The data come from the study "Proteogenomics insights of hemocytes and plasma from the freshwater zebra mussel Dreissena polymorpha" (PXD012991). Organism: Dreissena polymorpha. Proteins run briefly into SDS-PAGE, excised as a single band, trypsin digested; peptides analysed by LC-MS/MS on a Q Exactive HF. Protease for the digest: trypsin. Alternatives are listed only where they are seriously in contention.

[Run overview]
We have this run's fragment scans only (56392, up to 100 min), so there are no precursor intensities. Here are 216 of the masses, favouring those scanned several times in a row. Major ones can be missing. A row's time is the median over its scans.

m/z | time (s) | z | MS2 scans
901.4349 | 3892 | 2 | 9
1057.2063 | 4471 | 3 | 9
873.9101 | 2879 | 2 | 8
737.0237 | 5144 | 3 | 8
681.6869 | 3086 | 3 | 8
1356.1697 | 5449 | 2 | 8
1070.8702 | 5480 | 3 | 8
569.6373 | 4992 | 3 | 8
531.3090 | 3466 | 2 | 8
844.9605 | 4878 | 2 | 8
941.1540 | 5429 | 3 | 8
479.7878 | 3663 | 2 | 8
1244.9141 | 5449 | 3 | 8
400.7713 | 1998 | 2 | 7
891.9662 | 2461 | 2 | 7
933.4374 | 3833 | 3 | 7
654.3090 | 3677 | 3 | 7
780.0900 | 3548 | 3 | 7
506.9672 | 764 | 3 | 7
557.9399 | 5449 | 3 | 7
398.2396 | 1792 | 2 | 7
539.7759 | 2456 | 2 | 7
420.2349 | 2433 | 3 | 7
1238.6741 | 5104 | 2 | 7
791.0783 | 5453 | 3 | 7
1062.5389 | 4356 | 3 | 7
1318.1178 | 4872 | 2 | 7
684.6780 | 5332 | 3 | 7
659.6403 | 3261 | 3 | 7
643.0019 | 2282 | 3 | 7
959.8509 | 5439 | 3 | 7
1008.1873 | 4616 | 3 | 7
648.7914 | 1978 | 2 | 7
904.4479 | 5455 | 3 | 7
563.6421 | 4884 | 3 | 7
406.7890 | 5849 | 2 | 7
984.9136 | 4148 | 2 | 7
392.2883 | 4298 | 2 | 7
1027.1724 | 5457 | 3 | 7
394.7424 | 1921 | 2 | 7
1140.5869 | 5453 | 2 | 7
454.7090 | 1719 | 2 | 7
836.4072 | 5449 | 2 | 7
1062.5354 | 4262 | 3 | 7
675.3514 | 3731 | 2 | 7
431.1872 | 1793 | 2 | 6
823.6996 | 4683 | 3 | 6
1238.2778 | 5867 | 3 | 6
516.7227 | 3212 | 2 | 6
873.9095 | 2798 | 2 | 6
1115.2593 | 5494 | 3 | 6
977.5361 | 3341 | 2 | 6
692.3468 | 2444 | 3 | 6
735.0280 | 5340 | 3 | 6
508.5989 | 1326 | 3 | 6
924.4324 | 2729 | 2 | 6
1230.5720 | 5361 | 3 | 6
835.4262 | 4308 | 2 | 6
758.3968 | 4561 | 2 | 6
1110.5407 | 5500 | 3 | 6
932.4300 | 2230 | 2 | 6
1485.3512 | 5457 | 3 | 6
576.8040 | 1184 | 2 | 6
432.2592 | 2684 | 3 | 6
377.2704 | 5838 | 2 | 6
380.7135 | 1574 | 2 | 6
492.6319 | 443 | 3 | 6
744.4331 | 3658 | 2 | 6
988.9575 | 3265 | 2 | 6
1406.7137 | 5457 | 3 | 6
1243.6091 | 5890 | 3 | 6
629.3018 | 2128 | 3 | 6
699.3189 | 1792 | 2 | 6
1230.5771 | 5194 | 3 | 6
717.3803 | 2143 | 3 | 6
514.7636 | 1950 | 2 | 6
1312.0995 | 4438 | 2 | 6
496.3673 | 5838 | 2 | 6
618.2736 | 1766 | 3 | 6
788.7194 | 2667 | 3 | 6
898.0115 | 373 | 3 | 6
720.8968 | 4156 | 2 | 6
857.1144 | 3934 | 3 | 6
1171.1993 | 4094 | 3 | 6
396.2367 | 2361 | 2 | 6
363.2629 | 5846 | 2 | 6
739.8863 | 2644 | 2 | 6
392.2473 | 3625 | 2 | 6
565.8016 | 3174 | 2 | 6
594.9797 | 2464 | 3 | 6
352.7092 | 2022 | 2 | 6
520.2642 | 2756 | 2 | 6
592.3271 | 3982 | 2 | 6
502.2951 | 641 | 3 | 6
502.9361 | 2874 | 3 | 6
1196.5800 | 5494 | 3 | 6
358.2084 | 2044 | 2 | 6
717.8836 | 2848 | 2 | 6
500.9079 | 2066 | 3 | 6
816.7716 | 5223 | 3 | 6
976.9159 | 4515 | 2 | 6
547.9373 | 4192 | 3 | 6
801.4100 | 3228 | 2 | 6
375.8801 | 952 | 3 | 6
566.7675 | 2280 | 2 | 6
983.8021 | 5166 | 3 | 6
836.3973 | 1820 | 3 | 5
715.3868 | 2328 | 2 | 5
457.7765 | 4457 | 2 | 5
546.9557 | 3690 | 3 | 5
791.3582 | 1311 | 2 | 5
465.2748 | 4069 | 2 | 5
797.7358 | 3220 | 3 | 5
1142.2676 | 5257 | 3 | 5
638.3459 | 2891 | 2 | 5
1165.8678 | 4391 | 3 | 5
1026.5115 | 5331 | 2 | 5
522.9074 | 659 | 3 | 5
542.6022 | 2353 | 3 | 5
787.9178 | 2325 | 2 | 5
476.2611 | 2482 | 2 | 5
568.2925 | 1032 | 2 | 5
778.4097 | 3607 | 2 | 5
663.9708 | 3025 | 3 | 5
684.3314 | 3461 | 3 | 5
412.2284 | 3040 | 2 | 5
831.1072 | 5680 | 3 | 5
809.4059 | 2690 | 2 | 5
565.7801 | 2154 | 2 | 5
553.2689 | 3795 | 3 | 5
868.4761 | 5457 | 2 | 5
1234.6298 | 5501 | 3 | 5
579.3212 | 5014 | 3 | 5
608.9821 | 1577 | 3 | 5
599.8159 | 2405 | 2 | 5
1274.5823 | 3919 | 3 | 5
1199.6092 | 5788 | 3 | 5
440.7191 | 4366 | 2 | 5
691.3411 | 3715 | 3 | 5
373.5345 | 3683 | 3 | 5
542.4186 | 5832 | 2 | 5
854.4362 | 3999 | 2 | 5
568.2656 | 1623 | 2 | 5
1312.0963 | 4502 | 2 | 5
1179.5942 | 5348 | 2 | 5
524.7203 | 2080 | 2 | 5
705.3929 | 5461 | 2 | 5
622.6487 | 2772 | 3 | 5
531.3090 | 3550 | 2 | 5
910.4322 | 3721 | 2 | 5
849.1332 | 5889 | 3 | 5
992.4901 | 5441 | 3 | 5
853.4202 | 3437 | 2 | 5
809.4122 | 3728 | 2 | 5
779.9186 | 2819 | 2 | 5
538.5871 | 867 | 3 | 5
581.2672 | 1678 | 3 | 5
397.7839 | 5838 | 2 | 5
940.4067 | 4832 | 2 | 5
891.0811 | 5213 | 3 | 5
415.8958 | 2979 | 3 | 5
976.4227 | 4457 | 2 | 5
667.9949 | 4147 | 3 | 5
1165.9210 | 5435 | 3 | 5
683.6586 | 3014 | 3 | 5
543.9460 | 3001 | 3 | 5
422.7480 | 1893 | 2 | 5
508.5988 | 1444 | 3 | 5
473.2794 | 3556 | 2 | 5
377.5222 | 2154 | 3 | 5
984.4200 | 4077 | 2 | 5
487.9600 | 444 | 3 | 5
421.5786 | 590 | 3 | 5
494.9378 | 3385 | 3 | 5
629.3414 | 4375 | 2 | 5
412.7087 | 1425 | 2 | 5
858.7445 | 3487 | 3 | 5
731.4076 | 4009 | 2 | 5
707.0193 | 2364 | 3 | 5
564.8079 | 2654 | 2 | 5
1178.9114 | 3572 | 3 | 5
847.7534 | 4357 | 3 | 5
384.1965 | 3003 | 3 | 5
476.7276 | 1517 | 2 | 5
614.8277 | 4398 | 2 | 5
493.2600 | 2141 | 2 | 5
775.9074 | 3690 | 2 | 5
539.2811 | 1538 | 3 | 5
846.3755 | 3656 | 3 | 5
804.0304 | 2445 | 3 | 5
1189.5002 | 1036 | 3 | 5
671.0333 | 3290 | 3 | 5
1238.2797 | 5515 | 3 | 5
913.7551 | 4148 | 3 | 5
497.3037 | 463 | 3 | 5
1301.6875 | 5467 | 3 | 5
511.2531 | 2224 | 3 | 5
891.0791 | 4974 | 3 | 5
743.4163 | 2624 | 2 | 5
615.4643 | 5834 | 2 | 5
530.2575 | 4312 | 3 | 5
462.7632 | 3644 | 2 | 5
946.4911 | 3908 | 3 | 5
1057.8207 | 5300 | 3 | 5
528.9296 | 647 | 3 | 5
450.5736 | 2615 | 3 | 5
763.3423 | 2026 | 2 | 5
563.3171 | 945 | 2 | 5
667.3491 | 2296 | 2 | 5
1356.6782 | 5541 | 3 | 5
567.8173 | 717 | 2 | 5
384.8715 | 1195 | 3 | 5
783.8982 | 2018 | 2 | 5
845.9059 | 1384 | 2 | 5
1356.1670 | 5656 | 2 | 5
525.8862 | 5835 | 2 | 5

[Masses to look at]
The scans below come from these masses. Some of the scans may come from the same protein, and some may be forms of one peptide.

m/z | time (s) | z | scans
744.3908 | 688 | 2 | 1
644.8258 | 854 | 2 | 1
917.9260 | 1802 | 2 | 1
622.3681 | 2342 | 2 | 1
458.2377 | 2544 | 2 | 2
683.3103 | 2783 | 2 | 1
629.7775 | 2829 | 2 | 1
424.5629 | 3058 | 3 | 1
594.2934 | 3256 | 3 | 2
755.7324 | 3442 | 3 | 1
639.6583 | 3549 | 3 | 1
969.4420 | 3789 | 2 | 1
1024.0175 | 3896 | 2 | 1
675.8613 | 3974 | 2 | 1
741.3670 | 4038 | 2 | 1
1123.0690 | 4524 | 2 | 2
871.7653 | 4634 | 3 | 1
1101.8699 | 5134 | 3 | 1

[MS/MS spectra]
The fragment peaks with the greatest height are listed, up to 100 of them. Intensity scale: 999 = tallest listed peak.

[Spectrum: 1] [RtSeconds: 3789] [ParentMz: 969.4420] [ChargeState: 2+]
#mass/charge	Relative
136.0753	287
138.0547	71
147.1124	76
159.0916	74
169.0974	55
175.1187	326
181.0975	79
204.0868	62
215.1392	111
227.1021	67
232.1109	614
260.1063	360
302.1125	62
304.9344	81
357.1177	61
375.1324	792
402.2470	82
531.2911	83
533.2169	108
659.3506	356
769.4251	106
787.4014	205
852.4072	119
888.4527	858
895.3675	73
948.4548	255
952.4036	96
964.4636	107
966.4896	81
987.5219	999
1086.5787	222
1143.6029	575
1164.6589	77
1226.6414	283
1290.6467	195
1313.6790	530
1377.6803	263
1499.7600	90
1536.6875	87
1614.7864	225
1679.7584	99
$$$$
Suggested sequence: C[Carbamidomethyl]VDWSM[Oxidation]GVVTQGAENLR
Confidence: 0.99
Protein: Staphylococcal nuclease domain-containing protein 1 (DPMN_051193, A0A9D4CJC2)
Assigned peaks: 175.12 -> y1 +R; 402.25 -> y3 +NL; 531.29 -> y4 +E; 659.35 -> y6 +GA; 787.40 -> y7 +Q; 888.45 -> y8 +T; 987.52 -> y9 +V; 1086.58 -> y10 +V; 1143.60 -> y11 +G; 1290.65 -> y12 +M[Oxidation]; 1377.68 -> y13 +S; 260.11 -> b2 +C[Carbamidomethyl]V; 375.13 -> b3 +D; 1226.64 -> y12-CH4SO; 1313.68 -> y13-CH4SO; 1499.76 -> y14-CH4SO; 1614.79 -> y15-CH4SO; 357.12 -> b3-H2O; 232.11 -> a2; 302.11 -> internal DW; 159.09 -> imm W

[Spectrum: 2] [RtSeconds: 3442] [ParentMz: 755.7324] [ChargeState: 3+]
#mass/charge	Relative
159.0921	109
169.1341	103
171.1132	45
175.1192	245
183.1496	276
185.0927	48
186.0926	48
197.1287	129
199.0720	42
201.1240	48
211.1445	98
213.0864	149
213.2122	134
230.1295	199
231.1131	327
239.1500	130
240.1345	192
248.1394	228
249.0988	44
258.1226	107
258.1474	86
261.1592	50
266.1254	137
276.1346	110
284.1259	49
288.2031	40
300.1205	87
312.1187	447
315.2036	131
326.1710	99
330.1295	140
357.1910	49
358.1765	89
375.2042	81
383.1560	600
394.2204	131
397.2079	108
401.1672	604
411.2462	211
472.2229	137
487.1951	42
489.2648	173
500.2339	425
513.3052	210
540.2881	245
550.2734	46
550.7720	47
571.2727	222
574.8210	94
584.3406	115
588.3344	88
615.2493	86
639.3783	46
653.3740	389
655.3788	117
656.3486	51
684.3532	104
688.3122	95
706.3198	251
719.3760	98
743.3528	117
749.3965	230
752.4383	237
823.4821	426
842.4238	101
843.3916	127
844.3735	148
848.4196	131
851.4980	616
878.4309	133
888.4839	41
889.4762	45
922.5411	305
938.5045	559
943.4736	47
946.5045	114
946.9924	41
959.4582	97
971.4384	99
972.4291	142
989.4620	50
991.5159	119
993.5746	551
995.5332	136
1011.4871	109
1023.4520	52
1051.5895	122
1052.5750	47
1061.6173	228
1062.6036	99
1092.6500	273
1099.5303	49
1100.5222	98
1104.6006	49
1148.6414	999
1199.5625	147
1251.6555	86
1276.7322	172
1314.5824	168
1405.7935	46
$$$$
Suggested sequence: QFVDSFHQKPIDAVIEHVR
Confidence: 0.99
Protein: Staphylococcal nuclease domain-containing protein 1 (DPMN_051193, A0A9D4CJC2)
Assigned peaks: 175.12 -> y1 +R; 411.25 -> y3 +HV; 540.29 -> y4 +E; 653.37 -> y5 +I; 752.44 -> y6 +V; 823.48 -> y7 +A; 938.50 -> y8 +D; 1051.59 -> y9 +I; 1148.64 -> y10 +P; 574.82 -> y10++; 1276.73 -> y11 +K; 888.48 -> y15++; 995.53 -> y17++ +VD; 276.13 -> b2 +QF; 375.20 -> b3 +V; 989.46 -> b8; 394.22 -> y3-NH3; 258.12 -> b2-H2O; 357.19 -> b3-H2O; 358.18 -> b3-NH3; 472.22 -> b4-H2O; 706.32 -> b6-H2O; 843.39 -> b7-H2O; 844.37 -> b7-NH3; 971.44 -> b8-H2O; 972.43 -> b8-NH3; 1099.53 -> b9-H2O; 1100.52 -> b9-NH3; 550.27 -> b9-H2O++; 248.14 -> a2; 326.17 -> internal PID; 397.21 -> internal PIDA; 487.20 -> internal DSFH; 550.77 -> b9-H2O++ isotope
Further peaks fit a co-eluting peptide: KEFLIEPISNYR/2 at m/z 754.91, with 258.15 -> b2; 749.40 -> y6; 878.43 -> y7; 991.52 -> y8; 1104.60 -> y9

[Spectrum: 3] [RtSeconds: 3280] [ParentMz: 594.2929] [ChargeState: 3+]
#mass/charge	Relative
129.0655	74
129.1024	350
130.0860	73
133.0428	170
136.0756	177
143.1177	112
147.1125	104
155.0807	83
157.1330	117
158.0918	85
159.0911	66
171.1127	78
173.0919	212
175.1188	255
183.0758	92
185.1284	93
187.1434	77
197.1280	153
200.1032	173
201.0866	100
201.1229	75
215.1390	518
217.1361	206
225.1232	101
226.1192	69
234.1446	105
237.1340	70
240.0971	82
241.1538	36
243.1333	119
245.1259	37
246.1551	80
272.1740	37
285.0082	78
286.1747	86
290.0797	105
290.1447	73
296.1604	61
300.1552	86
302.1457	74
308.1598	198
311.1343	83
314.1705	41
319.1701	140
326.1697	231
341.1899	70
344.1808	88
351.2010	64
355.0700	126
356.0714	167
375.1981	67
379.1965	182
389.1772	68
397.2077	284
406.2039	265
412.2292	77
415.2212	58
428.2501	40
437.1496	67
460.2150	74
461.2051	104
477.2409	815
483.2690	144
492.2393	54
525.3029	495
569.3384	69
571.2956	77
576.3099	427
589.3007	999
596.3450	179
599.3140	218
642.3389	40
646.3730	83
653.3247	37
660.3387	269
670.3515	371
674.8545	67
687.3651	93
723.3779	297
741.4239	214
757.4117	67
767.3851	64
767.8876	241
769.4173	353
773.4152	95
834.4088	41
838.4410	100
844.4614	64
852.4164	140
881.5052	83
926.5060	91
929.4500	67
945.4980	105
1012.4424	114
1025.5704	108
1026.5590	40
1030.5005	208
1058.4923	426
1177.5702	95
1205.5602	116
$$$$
Suggested sequence: AERLEAVC[Carbamidomethyl]EFVASGSR
Confidence: 0.99
Protein: Staphylococcal nuclease domain-containing protein 1 (DPMN_051193, A0A9D4CJC2)
Assigned peaks: 175.12 -> y1 +R; 319.17 -> y3 +GS; 406.20 -> y4 +S; 477.24 -> y5 +A; 576.31 -> y6 +V; 723.38 -> y7 +F; 852.42 -> y8 +E; 1012.44 -> y9 +C[Carbamidomethyl]; 201.09 -> b2 +AE; 599.31 -> b5 +RLE; 670.35 -> b6 +A; 769.42 -> b7 +V; 929.45 -> b8 +C[Carbamidomethyl]; 1058.49 -> b9 +E; 1205.56 -> b10 +F; 158.09 -> y1-NH3; 245.13 -> y2-NH3; 302.15 -> y3-NH3; 389.18 -> y4-NH3; 460.22 -> y5-NH3; 834.41 -> y8-H2O; 183.08 -> b2-H2O; 653.32 -> b6-NH3; 173.09 -> a2; 741.42 -> a7; 1030.50 -> a9; 1177.57 -> a10; 296.16 -> internal LEA-H2O; 300.16 -> internal EAV; 314.17 -> internal LEA; 437.15 -> internal C[Carbamidomethyl]EF; 133.04 -> imm C(cam)

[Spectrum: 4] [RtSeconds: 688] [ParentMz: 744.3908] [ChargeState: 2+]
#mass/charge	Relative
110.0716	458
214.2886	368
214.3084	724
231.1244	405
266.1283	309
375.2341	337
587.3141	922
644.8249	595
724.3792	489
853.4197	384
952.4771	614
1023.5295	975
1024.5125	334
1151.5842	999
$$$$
Suggested sequence: AKHQAVEHPDVTR
Confidence: 0.99
Protein: Microsomal glutathione S-transferase 1 (DPMN_103312, A0A9D4JZ27)
Assigned peaks: 375.23 -> y3 +VTR; 587.31 -> y5 +PD; 724.38 -> y6 +H; 853.42 -> y7 +E; 952.48 -> y8 +V; 1023.53 -> y9 +A; 1151.58 -> y10 +Q; 644.82 -> y11++ +H; 110.07 -> imm H

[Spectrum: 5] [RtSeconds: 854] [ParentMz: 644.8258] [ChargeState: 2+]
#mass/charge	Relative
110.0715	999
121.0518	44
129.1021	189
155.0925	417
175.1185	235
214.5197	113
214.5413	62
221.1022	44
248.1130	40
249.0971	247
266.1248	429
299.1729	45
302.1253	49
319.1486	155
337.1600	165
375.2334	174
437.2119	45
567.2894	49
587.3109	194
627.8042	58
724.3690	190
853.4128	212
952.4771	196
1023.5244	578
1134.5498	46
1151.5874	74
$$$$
Compared with scan 4, the neutral mass is about 199.13 Da lighter. The peaks in common include scan 4's y3, y5, y6, y7, y8, y9 and y10.
Suggested sequence: HQAVEHPDVTR
Confidence: 0.99
Protein: Microsomal glutathione S-transferase 1 (DPMN_103312, A0A9D4JZ27)
Assigned peaks: 175.12 -> y1 +R; 375.23 -> y3 +VT; 587.31 -> y5 +PD; 724.37 -> y6 +H; 853.41 -> y7 +E; 952.48 -> y8 +V; 1023.52 -> y9 +A; 1151.59 -> y10 +Q; 266.12 -> b2 +HQ; 337.16 -> b3 +A; 1134.55 -> y10-NH3; 567.29 -> y10-H2O++; 248.11 -> b2-H2O; 249.10 -> b2-NH3; 319.15 -> b3-H2O; 299.17 -> internal QAV; 437.21 -> internal AVEH; 110.07 -> imm H

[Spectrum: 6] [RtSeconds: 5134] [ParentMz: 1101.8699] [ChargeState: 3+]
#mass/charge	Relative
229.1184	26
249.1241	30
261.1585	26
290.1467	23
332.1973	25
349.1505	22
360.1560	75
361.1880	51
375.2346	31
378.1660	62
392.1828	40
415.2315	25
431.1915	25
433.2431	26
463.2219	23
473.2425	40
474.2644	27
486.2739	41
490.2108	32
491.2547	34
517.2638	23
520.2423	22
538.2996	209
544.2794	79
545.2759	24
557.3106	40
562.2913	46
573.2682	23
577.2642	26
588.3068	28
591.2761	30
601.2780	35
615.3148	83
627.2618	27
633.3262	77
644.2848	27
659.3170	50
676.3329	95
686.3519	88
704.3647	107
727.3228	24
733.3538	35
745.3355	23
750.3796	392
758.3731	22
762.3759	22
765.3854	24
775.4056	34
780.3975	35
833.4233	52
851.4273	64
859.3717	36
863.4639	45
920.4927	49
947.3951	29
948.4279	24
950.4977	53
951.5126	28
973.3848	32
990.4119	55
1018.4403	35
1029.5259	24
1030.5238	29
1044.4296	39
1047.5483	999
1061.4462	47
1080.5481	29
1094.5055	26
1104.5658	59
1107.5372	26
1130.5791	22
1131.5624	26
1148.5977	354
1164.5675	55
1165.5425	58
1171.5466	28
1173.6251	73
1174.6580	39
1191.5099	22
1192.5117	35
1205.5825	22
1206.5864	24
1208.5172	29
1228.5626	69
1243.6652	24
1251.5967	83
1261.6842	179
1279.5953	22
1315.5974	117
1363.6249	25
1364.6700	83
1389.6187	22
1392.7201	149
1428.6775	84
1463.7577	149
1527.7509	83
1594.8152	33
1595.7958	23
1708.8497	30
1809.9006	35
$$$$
Suggested sequence: unknown

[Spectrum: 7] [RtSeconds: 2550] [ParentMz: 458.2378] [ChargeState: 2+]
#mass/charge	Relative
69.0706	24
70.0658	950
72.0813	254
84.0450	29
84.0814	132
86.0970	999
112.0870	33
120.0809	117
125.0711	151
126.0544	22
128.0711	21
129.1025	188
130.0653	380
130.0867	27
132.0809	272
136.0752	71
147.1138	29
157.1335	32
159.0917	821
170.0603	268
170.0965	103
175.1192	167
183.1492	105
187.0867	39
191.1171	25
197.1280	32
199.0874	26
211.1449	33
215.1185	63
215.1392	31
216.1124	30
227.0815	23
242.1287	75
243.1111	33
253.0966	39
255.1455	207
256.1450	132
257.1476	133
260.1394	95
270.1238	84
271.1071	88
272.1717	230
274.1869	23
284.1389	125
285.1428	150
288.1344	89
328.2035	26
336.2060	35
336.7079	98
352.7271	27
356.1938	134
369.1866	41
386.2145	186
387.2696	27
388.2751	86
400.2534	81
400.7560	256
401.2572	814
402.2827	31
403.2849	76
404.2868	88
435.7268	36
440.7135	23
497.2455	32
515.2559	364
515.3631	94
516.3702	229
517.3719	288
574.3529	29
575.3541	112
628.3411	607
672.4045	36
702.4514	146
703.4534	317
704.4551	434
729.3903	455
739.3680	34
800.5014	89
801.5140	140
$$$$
Suggested sequence: WTIENPR
Confidence: 0.99
Protein: Staphylococcal nuclease domain-containing protein 1 (DPMN_051193, A0A9D4CJC2)
Assigned peaks: 175.12 -> y1 +R; 272.17 -> y2 +P; 386.21 -> y3 +N; 515.26 -> y4 +E; 628.34 -> y5 +I; 729.39 -> y6 +T; 288.13 -> b2 +WT; 255.15 -> y2-NH3; 369.19 -> y3-NH3; 497.25 -> y4-H2O; 356.19 -> y6-H2O++; 270.12 -> b2-H2O; 260.14 -> a2; 197.13 -> internal TI-H2O; 215.14 -> internal TI; 70.07 -> imm P; 84.05 -> imm E-H2O; 86.10 -> imm L/I; 112.09 -> imm R-NH3; 159.09 -> imm W

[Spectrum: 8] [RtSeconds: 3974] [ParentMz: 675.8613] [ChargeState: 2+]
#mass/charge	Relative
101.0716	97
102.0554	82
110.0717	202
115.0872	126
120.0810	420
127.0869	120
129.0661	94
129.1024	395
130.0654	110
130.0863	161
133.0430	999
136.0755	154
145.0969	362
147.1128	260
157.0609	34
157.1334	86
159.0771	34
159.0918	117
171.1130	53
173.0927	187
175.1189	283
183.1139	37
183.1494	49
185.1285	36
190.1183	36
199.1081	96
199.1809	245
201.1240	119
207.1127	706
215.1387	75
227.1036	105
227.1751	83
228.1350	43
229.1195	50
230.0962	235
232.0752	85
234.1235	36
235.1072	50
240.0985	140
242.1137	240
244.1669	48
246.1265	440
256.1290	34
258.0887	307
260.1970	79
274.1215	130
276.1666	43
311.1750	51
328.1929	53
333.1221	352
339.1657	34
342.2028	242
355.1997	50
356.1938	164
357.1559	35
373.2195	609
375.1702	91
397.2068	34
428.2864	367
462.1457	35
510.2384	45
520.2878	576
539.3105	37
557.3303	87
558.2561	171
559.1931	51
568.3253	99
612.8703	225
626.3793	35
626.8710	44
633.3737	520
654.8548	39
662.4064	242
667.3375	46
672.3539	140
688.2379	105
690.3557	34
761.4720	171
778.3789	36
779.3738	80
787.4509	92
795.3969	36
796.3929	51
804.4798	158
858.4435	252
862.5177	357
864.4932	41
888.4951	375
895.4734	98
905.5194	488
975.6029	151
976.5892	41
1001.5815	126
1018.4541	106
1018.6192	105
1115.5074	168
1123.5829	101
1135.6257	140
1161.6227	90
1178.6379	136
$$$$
Suggested sequence: TAC[Carbamidomethyl]ITK[Carbamyl]LFPTR
Confidence: 0.90
Protein: FAD-dependent oxidoreductase 2 FAD-binding domain-containing protein (DPMN_021443, A0A9D4S9Y9)
Assigned peaks: 175.12 -> y1 +R; 276.17 -> y2 +T; 373.22 -> y3 +P; 520.29 -> y4 +F; 633.37 -> y5 +L; 804.48 -> y6 +K[Carbamyl]; 905.52 -> y7 +T; 1178.64 -> y9 +C[Carbamidomethyl]I; 173.09 -> b2 +TA; 333.12 -> b3 +C[Carbamidomethyl]; 356.19 -> y3-NH3; 787.45 -> y6-NH3; 888.50 -> y7-NH3; 1001.58 -> y8-NH3; 1161.62 -> y9-NH3; 145.10 -> a2; 375.17 -> internal C[Carbamidomethyl]IT; 120.08 -> imm F; 133.04 -> imm C(cam)

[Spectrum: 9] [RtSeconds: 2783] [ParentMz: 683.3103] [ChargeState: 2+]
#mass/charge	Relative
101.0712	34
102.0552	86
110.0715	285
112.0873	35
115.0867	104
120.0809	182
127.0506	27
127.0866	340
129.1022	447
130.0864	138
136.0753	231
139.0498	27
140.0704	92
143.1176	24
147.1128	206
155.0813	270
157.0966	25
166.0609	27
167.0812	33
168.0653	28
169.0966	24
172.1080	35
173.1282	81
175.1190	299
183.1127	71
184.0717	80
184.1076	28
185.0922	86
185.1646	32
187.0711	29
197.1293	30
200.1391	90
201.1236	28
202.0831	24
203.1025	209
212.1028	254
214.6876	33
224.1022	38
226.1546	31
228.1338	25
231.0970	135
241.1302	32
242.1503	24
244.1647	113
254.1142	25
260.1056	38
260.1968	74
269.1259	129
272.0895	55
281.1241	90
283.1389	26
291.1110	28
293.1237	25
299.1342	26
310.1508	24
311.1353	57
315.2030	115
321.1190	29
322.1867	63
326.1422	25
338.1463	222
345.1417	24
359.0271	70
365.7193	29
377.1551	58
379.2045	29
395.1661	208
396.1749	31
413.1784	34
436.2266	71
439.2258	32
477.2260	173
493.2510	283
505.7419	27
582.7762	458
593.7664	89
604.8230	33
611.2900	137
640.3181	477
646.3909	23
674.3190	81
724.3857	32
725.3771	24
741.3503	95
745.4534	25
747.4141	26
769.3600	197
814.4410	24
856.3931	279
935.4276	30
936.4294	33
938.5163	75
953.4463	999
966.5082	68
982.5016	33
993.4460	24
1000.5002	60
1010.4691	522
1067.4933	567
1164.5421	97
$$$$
Suggested sequence: GSGPGGPSEFGGGFR
Confidence: 0.99
Protein: RRM domain-containing protein (DPMN_009222, A0A9D4N0V1)
Assigned peaks: 175.12 -> y1 +R; 322.19 -> y2 +F; 379.20 -> y3 +G; 436.23 -> y4 +G; 493.25 -> y5 +G; 640.32 -> y6 +F; 769.36 -> y7 +E; 856.39 -> y8 +S; 953.45 -> y9 +P; 477.23 -> y9++; 1010.47 -> y10 +G; 505.74 -> y10++; 1067.49 -> y11 +G; 1164.54 -> y12 +P; 582.78 -> y12++; 611.29 -> y13++ +G; 202.08 -> b3 +GSG; 299.13 -> b4 +P; 413.18 -> b6 +GG; 935.43 -> y9-H2O; 936.43 -> y9-NH3; 993.45 -> y10-NH3; 127.05 -> b2-H2O; 184.07 -> b3-H2O; 281.12 -> b4-H2O; 338.15 -> b5-H2O; 395.17 -> b6-H2O; 127.09 -> internal GP-CO; 155.08 -> internal GP; 157.10 -> internal PS-CO; 167.08 -> internal PS-H2O; 185.09 -> internal PS; 212.10 -> internal GPG; 269.13 -> internal GPGG; 102.06 -> imm E; 112.09 -> imm R-NH3; 120.08 -> imm F

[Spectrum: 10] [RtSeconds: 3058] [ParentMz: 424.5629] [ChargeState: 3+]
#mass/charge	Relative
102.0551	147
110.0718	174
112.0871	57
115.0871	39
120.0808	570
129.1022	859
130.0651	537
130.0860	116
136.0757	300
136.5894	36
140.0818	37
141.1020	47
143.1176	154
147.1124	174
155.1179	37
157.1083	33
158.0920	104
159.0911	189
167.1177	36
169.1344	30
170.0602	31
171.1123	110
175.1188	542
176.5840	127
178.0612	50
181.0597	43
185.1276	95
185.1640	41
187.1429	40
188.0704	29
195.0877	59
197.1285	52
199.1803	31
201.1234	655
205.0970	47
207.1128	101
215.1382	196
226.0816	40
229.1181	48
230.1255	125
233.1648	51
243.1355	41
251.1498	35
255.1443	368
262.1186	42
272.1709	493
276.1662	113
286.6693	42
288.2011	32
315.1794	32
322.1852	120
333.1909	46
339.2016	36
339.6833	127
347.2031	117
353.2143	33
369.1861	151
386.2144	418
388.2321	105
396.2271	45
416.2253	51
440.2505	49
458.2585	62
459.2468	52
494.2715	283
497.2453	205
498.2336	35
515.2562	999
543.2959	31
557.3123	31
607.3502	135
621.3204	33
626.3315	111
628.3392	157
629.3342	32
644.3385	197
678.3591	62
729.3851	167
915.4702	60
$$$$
Against scan 7, the neutral mass is about 356.21 Da heavier. The peaks in common include that scan's y1, y2, y3, y4, y5 and y6. Moved by the same mass: scan 7's b2 to 644.34 (b5 here).
Suggested sequence: DIKWTIENPR
Confidence: 0.99
Protein: Staphylococcal nuclease domain-containing protein 1 (DPMN_051193, A0A9D4CJC2)
Assigned peaks: 175.12 -> y1 +R; 272.17 -> y2 +P; 136.59 -> y2++; 386.21 -> y3 +N; 515.26 -> y4 +E; 628.34 -> y5 +I; 729.39 -> y6 +T; 915.47 -> y7 +W; 229.12 -> b2 +DI; 543.30 -> b4 +KW; 644.34 -> b5 +T; 157.11 -> y1-H2O; 158.09 -> y1-NH3; 255.14 -> y2-NH3; 369.19 -> y3-NH3; 497.25 -> y4-H2O; 498.23 -> y4-NH3; 339.20 -> b3-H2O; 626.33 -> b5-H2O; 201.12 -> a2; 187.14 -> internal TI-CO; 197.13 -> internal TI-H2O; 215.14 -> internal TI; 243.14 -> internal IE; 315.18 -> internal KW; 102.06 -> imm E; 112.09 -> imm R-NH3; 159.09 -> imm W

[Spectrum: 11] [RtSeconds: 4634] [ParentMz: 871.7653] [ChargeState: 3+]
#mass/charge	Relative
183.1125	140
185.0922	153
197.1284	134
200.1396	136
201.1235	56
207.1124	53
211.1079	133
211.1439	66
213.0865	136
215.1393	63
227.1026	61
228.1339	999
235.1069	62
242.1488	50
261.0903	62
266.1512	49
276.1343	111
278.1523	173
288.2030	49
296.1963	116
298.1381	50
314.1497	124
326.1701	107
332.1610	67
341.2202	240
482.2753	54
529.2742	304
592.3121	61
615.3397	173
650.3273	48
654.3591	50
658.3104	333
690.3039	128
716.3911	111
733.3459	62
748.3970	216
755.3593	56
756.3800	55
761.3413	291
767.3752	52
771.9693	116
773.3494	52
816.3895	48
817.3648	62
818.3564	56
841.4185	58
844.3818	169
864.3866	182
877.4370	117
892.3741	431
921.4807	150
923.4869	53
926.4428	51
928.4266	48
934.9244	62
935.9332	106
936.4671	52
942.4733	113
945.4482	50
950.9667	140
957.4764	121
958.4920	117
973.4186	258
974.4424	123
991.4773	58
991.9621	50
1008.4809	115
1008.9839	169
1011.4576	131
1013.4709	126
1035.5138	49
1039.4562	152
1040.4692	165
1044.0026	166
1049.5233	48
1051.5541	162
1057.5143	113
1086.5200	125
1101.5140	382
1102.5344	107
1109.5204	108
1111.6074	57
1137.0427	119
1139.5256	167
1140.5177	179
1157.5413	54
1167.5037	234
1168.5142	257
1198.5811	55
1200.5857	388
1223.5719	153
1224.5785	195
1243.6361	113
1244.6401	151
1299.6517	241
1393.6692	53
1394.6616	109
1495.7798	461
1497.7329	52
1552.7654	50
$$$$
Suggested sequence: LNIWADFEEPVVVKEADEPQER
Confidence: 0.99
Protein: Staphylococcal nuclease domain-containing protein 1 (DPMN_051193, A0A9D4CJC2)
Assigned peaks: 529.27 -> y4; 658.31 -> y5 +E; 773.35 -> y6 +D; 844.38 -> y7 +A; 973.42 -> y8 +E; 1101.51 -> y9 +K; 1200.59 -> y10 +V; 1299.65 -> y11 +V; 650.33 -> y11++; 1495.78 -> y13 +PV; 748.40 -> y13++; 877.44 -> y15++ +EE; 950.97 -> y16++ +F; 1008.48 -> y17++ +D; 1044.00 -> y18++ +A; 1137.04 -> y19++ +W; 228.13 -> b2 +LN; 341.22 -> b3 +I; 211.11 -> b2-NH3; 200.14 -> a2; 296.20 -> internal PVV; 326.17 -> internal EPV; 1008.98 -> y17++ isotope

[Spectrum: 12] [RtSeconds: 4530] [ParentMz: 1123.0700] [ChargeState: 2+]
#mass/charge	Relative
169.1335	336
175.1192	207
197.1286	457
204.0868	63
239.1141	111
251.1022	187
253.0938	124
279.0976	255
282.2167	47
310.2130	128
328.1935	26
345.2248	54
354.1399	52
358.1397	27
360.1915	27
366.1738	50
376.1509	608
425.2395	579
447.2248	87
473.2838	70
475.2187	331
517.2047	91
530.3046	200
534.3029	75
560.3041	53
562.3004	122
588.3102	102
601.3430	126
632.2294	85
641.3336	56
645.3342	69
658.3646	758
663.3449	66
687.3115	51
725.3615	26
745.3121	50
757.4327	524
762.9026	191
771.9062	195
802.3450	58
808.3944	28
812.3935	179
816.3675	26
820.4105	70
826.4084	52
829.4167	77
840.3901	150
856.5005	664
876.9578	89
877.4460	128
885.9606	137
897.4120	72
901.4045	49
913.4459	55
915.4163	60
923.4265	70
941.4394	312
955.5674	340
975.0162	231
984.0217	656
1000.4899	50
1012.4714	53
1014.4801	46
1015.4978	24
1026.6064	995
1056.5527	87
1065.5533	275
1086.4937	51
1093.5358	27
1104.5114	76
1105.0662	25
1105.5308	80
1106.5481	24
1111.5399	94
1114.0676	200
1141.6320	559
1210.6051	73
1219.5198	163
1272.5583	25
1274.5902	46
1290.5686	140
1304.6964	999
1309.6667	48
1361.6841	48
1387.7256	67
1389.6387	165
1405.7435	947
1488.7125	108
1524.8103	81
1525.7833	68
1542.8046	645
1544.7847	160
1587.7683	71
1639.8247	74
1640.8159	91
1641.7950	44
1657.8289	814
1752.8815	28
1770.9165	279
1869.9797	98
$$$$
Suggested sequence: DYPVIDHTYDAVVVGAGGAGLR
Confidence: 0.99
Protein: FAD-dependent oxidoreductase 2 FAD-binding domain-containing protein (DPMN_021443, A0A9D4S9Y9)
Assigned peaks: 175.12 -> y1 +R; 345.22 -> y3 +GL; 473.28 -> y5 +GA; 530.30 -> y6 +G; 601.34 -> y7 +A; 658.36 -> y8 +G; 757.43 -> y9 +V; 856.50 -> y10 +V; 955.57 -> y11 +V; 1026.61 -> y12 +A; 1141.63 -> y13 +D; 1304.70 -> y14 +Y; 1405.74 -> y15 +T; 1542.80 -> y16 +H; 771.91 -> y16++; 1657.83 -> y17 +D; 829.42 -> y17++; 1770.92 -> y18 +I; 885.96 -> y18++; 1869.98 -> y19 +V; 984.02 -> y20++ +P; 1065.55 -> y21++ +Y; 279.10 -> b2 +DY; 376.15 -> b3 +P; 475.22 -> b4 +V; 840.39 -> b7 +IDH; 941.44 -> b8 +T; 1219.52 -> b10 +YD; 1290.57 -> b11 +A; 1389.64 -> b12 +V; 1488.71 -> b13 +V; 1587.77 -> b14 +V; 641.33 -> y8-NH3; 1387.73 -> y15-H2O; 1525.78 -> y16-NH3; 762.90 -> y16-H2O++; 1639.82 -> y17-H2O; 1640.82 -> y17-NH3; 820.41 -> y17-H2O++; 876.96 -> y18-H2O++; 877.45 -> y18-NH3++; 975.02 -> y20-H2O++; 1056.55 -> y21-H2O++; 358.14 -> b3-H2O; 923.43 -> b8-H2O; 1086.49 -> b9-H2O; 1272.56 -> b11-H2O; 251.10 -> a2; 447.22 -> a4; 812.39 -> a7; 913.45 -> a8; 1114.07 -> parent-H2O++; 169.13 -> internal PV-CO; 197.13 -> internal PV; 239.11 -> internal HT; 253.09 -> internal DH; 310.21 -> internal PVI; 354.14 -> internal DHT; 360.19 -> internal YPV; 425.24 -> internal PVID; 517.20 -> internal DHTY; 562.30 -> internal PVIDH; 663.34 -> internal PVIDHT

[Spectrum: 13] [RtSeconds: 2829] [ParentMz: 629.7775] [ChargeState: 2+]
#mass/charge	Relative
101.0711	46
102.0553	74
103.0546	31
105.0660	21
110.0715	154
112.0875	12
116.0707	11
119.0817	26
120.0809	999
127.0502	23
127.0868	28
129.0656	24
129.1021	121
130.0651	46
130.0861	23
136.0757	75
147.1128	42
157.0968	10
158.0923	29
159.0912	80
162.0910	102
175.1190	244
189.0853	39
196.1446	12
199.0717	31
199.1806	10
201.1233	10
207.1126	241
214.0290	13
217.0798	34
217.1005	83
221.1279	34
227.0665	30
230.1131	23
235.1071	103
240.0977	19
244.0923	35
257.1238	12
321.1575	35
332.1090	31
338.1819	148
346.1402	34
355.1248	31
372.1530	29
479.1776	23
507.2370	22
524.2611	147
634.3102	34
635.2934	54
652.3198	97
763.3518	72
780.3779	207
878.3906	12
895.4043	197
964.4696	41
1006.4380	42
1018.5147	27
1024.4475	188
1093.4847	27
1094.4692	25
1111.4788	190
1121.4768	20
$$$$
Suggested sequence: FSEDQQWYR
Confidence: 0.99
Protein: Staphylococcal nuclease domain-containing protein 1 (DPMN_051193, A0A9D4CJC2)
Assigned peaks: 175.12 -> y1 +R; 338.18 -> y2 +Y; 524.26 -> y3 +W; 652.32 -> y4 +Q; 780.38 -> y5 +Q; 895.40 -> y6 +D; 1024.45 -> y7 +E; 1111.48 -> y8 +S; 235.11 -> b2 +FS; 479.18 -> b4 +ED; 158.09 -> y1-NH3; 321.16 -> y2-NH3; 507.24 -> y3-NH3; 634.31 -> y4-H2O; 635.29 -> y4-NH3; 763.35 -> y5-NH3; 1006.44 -> y7-H2O; 346.14 -> b3-H2O; 207.11 -> a2; 189.09 -> internal SE-CO; 199.07 -> internal SE-H2O; 217.08 -> internal SE; 244.09 -> internal DQ; 257.12 -> internal QQ; 332.11 -> internal SED; 372.15 -> internal DQQ; 101.07 -> imm Q; 102.06 -> imm E; 112.09 -> imm R-NH3; 120.08 -> imm F; 136.08 -> imm Y; 159.09 -> imm W

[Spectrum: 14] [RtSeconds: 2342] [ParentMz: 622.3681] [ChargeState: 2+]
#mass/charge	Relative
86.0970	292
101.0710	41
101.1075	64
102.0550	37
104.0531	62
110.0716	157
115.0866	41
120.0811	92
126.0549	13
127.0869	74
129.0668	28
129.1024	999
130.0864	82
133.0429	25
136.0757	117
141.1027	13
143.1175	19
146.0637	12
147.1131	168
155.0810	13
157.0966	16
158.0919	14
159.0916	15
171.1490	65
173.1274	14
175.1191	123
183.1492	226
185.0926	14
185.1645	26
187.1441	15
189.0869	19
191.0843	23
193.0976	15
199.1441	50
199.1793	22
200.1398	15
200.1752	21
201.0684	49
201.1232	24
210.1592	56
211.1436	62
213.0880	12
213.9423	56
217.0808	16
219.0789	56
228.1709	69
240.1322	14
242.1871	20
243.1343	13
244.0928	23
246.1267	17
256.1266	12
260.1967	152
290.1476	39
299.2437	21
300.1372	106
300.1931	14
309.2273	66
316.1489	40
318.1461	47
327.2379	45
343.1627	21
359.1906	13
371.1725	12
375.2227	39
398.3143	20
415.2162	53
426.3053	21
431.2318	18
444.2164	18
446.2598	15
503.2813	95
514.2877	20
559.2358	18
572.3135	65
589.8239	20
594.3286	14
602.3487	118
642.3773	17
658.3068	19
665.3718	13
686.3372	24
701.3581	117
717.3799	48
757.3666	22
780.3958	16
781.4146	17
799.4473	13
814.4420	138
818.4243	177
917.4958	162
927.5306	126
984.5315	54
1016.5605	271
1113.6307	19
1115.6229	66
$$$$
Suggested sequence: KVVVTDVGADLK
Confidence: 0.99
Protein: Staphylococcal nuclease domain-containing protein 1 (DPMN_051193, A0A9D4CJC2)
Assigned peaks: 147.11 -> y1 +K; 260.20 -> y2 +L; 375.22 -> y3 +D; 446.26 -> y4 +A; 503.28 -> y5 +G; 602.35 -> y6 +V; 717.38 -> y7 +D; 359.19 -> y7++; 818.42 -> y8 +T; 917.50 -> y9 +V; 1016.56 -> y10 +V; 1115.62 -> y11 +V; 228.17 -> b2 +KV; 327.24 -> b3 +V; 426.31 -> b4 +V; 642.38 -> b6 +TD; 984.53 -> b10; 129.10 -> y1-H2O; 130.09 -> y1-NH3; 242.19 -> y2-H2O; 210.16 -> b2-H2O; 211.14 -> b2-NH3; 309.23 -> b3-H2O; 101.11 -> a1; 200.18 -> a2; 299.24 -> a3; 398.31 -> a4; 244.09 -> internal GAD; 300.19 -> internal VVT; 316.15 -> internal VTD; 343.16 -> internal DVGA; 415.22 -> internal VVTD; 86.10 -> imm L/I

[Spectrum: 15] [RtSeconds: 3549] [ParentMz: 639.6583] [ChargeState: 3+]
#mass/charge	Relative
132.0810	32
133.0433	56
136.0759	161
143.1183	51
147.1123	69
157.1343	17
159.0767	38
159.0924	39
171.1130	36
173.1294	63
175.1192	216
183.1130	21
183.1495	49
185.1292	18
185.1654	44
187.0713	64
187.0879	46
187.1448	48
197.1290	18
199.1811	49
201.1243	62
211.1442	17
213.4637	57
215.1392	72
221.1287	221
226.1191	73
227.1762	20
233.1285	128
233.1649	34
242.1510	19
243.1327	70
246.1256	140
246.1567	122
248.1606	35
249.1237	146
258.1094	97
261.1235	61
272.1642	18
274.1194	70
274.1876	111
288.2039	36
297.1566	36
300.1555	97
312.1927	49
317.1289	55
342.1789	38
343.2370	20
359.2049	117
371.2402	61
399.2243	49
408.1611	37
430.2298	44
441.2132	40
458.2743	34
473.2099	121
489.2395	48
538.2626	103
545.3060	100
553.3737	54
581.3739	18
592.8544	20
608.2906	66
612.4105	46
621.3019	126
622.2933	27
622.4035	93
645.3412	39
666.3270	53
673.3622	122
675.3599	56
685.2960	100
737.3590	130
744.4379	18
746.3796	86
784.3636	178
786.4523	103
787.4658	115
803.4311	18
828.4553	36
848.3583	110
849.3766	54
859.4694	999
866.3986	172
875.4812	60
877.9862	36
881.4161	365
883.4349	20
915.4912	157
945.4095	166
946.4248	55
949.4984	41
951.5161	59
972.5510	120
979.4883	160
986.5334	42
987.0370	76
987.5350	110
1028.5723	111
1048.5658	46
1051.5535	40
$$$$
Suggested sequence: ITRPLYDIPYM[Oxidation]YEAR
Confidence: 0.99
Protein: Staphylococcal nuclease domain-containing protein 1 (DPMN_051193, A0A9D4CJC2)
Assigned peaks: 175.12 -> y1 +R; 246.16 -> y2 +A; 538.26 -> y4 +YE; 685.30 -> y5 +M[Oxidation]; 848.36 -> y6 +Y; 945.41 -> y7 +P; 473.21 -> y7++; 215.14 -> b2 +IT; 371.24 -> b3 +R; 581.37 -> b5 +PL; 744.44 -> b6 +Y; 859.47 -> b7 +D; 430.23 -> b7++; 972.55 -> b8 +I; 261.12 -> y4-NH3++; 621.30 -> y5-CH4SO; 784.36 -> y6-CH4SO; 881.42 -> y7-CH4SO; 441.21 -> y7-CH4SO++; 197.13 -> b2-H2O; 187.14 -> a2; 408.16 -> internal PYM[Oxidation]; 136.08 -> imm Y
Further peaks fit a co-eluting peptide: DAIIEAYNDVR/2 at m/z 639.82, with 187.07 -> b2; 274.19 -> y2; 300.16 -> b3; 737.36 -> y6; 866.40 -> y7; 979.49 -> y8

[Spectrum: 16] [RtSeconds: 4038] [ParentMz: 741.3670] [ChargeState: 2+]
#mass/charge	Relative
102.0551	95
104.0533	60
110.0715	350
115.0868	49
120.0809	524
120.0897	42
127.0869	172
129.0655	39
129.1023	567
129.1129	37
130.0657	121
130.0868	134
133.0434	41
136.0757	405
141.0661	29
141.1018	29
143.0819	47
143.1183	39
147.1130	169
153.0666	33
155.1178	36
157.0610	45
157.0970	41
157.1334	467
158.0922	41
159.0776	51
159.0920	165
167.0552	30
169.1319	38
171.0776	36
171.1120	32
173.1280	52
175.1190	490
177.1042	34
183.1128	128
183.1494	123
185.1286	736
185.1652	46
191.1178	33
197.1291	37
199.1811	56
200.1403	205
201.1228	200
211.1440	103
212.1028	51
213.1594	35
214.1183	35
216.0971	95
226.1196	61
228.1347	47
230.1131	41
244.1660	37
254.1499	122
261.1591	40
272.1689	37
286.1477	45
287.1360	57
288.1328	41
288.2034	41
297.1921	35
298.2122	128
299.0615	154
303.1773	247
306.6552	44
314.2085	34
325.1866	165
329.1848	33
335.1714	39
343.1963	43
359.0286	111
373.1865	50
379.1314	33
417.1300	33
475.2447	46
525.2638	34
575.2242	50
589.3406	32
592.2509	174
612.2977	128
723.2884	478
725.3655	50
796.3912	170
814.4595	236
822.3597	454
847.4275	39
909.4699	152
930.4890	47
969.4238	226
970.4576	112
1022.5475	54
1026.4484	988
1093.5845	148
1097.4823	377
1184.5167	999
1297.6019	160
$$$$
Suggested sequence: ALISAGFVMC[Carbamidomethyl]EQR
Confidence: 0.99
Protein: Staphylococcal nuclease domain-containing protein 1 (DPMN_051193, A0A9D4CJC2)
Assigned peaks: 175.12 -> y1 +R; 303.18 -> y2 +Q; 592.25 -> y4 +C[Carbamidomethyl]E; 723.29 -> y5 +M; 822.36 -> y6 +V; 969.42 -> y7 +F; 1026.45 -> y8 +G; 1097.48 -> y9 +A; 1184.52 -> y10 +S; 1297.60 -> y11 +I; 185.13 -> b2 +AL; 298.21 -> b3 +I; 158.09 -> y1-NH3; 286.15 -> y2-NH3; 575.22 -> y4-NH3; 157.13 -> a2; 129.07 -> internal AG; 141.07 -> internal SA-H2O; 159.08 -> internal SA; 173.13 -> internal IS-CO; 183.11 -> internal IS-H2O; 201.12 -> internal IS; 216.10 -> internal SAG; 314.21 -> internal LIS; 102.06 -> imm E; 104.05 -> imm M; 120.08 -> imm F; 129.11 -> imm R; 133.04 -> imm C(cam)

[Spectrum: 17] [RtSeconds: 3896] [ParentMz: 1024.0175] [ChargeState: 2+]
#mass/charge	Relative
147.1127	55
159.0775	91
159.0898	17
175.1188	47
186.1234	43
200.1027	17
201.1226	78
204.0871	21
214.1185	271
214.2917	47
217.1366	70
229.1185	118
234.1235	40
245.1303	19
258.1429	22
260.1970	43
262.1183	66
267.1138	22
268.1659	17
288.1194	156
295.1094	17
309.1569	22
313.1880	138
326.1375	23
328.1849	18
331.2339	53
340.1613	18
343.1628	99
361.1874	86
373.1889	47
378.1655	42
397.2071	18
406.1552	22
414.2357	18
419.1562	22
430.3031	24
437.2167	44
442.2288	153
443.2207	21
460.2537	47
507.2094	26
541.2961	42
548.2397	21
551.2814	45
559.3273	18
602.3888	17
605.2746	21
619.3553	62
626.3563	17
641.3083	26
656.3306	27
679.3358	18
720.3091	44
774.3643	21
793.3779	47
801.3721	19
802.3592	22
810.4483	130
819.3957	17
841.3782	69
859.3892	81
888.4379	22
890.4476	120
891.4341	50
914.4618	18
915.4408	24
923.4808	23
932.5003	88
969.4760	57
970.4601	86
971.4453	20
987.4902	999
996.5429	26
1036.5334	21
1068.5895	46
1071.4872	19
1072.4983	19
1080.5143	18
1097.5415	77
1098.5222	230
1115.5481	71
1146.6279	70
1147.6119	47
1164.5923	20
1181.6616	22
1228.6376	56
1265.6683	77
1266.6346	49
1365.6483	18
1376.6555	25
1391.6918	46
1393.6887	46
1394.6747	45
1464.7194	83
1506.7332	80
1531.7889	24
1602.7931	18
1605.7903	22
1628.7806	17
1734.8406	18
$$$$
Suggested sequence: VNVEVDYIQPPNQGFAEK
Confidence: 0.90
Protein: Staphylococcal nuclease domain-containing protein 1 (DPMN_051193, A0A9D4CJC2)
Assigned peaks: 147.11 -> y1 +K; 551.28 -> y5; 679.34 -> y6 +Q; 793.38 -> y7 +N; 890.45 -> y8 +P; 987.49 -> y9 +P; 1115.55 -> y10 +Q; 1228.64 -> y11 +I; 1391.69 -> y12 +Y; 1506.73 -> y13 +D; 1605.79 -> y14 +V; 1734.84 -> y15 +E; 214.12 -> b2 +VN; 313.19 -> b3 +V; 442.23 -> b4 +E; 541.30 -> b5 +V; 656.33 -> b6 +D; 819.40 -> b7 +Y; 258.14 -> y2-H2O; 969.48 -> y9-H2O; 970.46 -> y9-NH3; 1097.54 -> y10-H2O; 1098.52 -> y10-NH3; 801.37 -> b7-H2O; 802.36 -> b7-NH3; 914.46 -> b8-H2O; 915.44 -> b8-NH3; 186.12 -> a2; 414.24 -> a4; 201.12 -> internal VE-CO; 229.12 -> internal VE; 309.16 -> internal PPN; 328.18 -> internal VEV; 340.16 -> internal PNQ; 343.16 -> internal NVE; 378.17 -> internal VDY; 437.22 -> internal QPPN; 507.21 -> internal EVDY; 641.31 -> internal PPNQGF

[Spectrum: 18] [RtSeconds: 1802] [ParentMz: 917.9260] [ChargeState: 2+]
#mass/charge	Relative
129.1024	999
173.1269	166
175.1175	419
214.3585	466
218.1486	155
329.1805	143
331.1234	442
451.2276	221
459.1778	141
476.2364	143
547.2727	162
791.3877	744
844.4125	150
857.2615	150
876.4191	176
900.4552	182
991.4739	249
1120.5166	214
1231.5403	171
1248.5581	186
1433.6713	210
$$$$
Suggested sequence: TNDAGKQEAEPFAEEAK
Confidence: 0.99
Protein: Staphylococcal nuclease domain-containing protein 1 (DPMN_051193, A0A9D4CJC2)
Assigned peaks: 218.15 -> y2 +AK; 476.24 -> y4 +EE; 547.27 -> y5 +A; 791.39 -> y7 +PF; 991.47 -> y9 +AE; 1120.52 -> y10 +E; 1248.56 -> y11 +Q; 1433.67 -> y13 +GK; 331.12 -> b3 +TND; 459.18 -> b5 +AG; 129.10 -> y1-H2O; 329.18 -> y3-H2O; 1231.54 -> y11-NH3

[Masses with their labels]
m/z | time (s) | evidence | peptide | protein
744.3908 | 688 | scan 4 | AKHQAVEHPDVTR | Microsomal glutathione S-transferase 1 (A0A9D4JZ27)
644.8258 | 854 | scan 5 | HQAVEHPDVTR | Microsomal glutathione S-transferase 1 (A0A9D4JZ27)
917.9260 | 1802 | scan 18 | TNDAGKQEAEPFAEEAK | Staphylococcal nuclease domain-containing protein 1 (A0A9D4CJC2)
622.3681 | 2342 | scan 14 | KVVVTDVGADLK | Staphylococcal nuclease domain-containing protein 1 (A0A9D4CJC2)
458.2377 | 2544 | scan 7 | WTIENPR | Staphylococcal nuclease domain-containing protein 1 (A0A9D4CJC2)
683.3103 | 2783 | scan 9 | GSGPGGPSEFGGGFR | RRM domain-containing protein (A0A9D4N0V1)
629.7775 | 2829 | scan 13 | FSEDQQWYR | Staphylococcal nuclease domain-containing protein 1 (A0A9D4CJC2)
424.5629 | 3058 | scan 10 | DIKWTIENPR | Staphylococcal nuclease domain-containing protein 1 (A0A9D4CJC2)
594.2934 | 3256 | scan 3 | AERLEAVC[Carbamidomethyl]EFVASGSR | Staphylococcal nuclease domain-containing protein 1 (A0A9D4CJC2)
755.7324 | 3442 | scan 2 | QFVDSFHQKPIDAVIEHVR | Staphylococcal nuclease domain-containing protein 1 (A0A9D4CJC2)
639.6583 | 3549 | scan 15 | ITRPLYDIPYM[Oxidation]YEAR | Staphylococcal nuclease domain-containing protein 1 (A0A9D4CJC2)
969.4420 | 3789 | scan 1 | C[Carbamidomethyl]VDWSM[Oxidation]GVVTQGAENLR | Staphylococcal nuclease domain-containing protein 1 (A0A9D4CJC2)
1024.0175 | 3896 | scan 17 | VNVEVDYIQPPNQGFAEK | Staphylococcal nuclease domain-containing protein 1 (A0A9D4CJC2)
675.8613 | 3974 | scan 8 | TAC[Carbamidomethyl]ITK[Carbamyl]LFPTR | FAD-dependent oxidoreductase 2 FAD-binding domain-containing protein (A0A9D4S9Y9)
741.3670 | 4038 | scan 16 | ALISAGFVMC[Carbamidomethyl]EQR | Staphylococcal nuclease domain-containing protein 1 (A0A9D4CJC2)
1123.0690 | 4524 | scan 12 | DYPVIDHTYDAVVVGAGGAGLR | FAD-dependent oxidoreductase 2 FAD-binding domain-containing protein (A0A9D4S9Y9)
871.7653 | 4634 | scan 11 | LNIWADFEEPVVVKEADEPQER | Staphylococcal nuclease domain-containing protein 1 (A0A9D4CJC2)
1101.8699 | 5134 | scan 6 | unknown | -

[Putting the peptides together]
- Scans 1, 2, 3, 7, 10, 11, 13, 14, 15, 16, 17 and 18: 12 peptides of Staphylococcal nuclease domain-containing protein 1 (DPMN_051193, A0A9D4CJC2). These scans cover residues 171-199, 229-245, 292-308, 392-406, 418-435, 521-536, 653-674, 680-691, 736-744 and 848-860 of its 907 residues.
- Scans 4 and 5: 2 peptides of Microsomal glutathione S-transferase 1 (DPMN_103312, A0A9D4JZ27). These scans cover residues 55-67 of its 148 residues.
- Scans 8 and 12: 2 peptides of FAD-dependent oxidoreductase 2 FAD-binding domain-containing protein (DPMN_021443, A0A9D4S9Y9). These scans cover residues 7-28 and 40-50 of its 75 residues.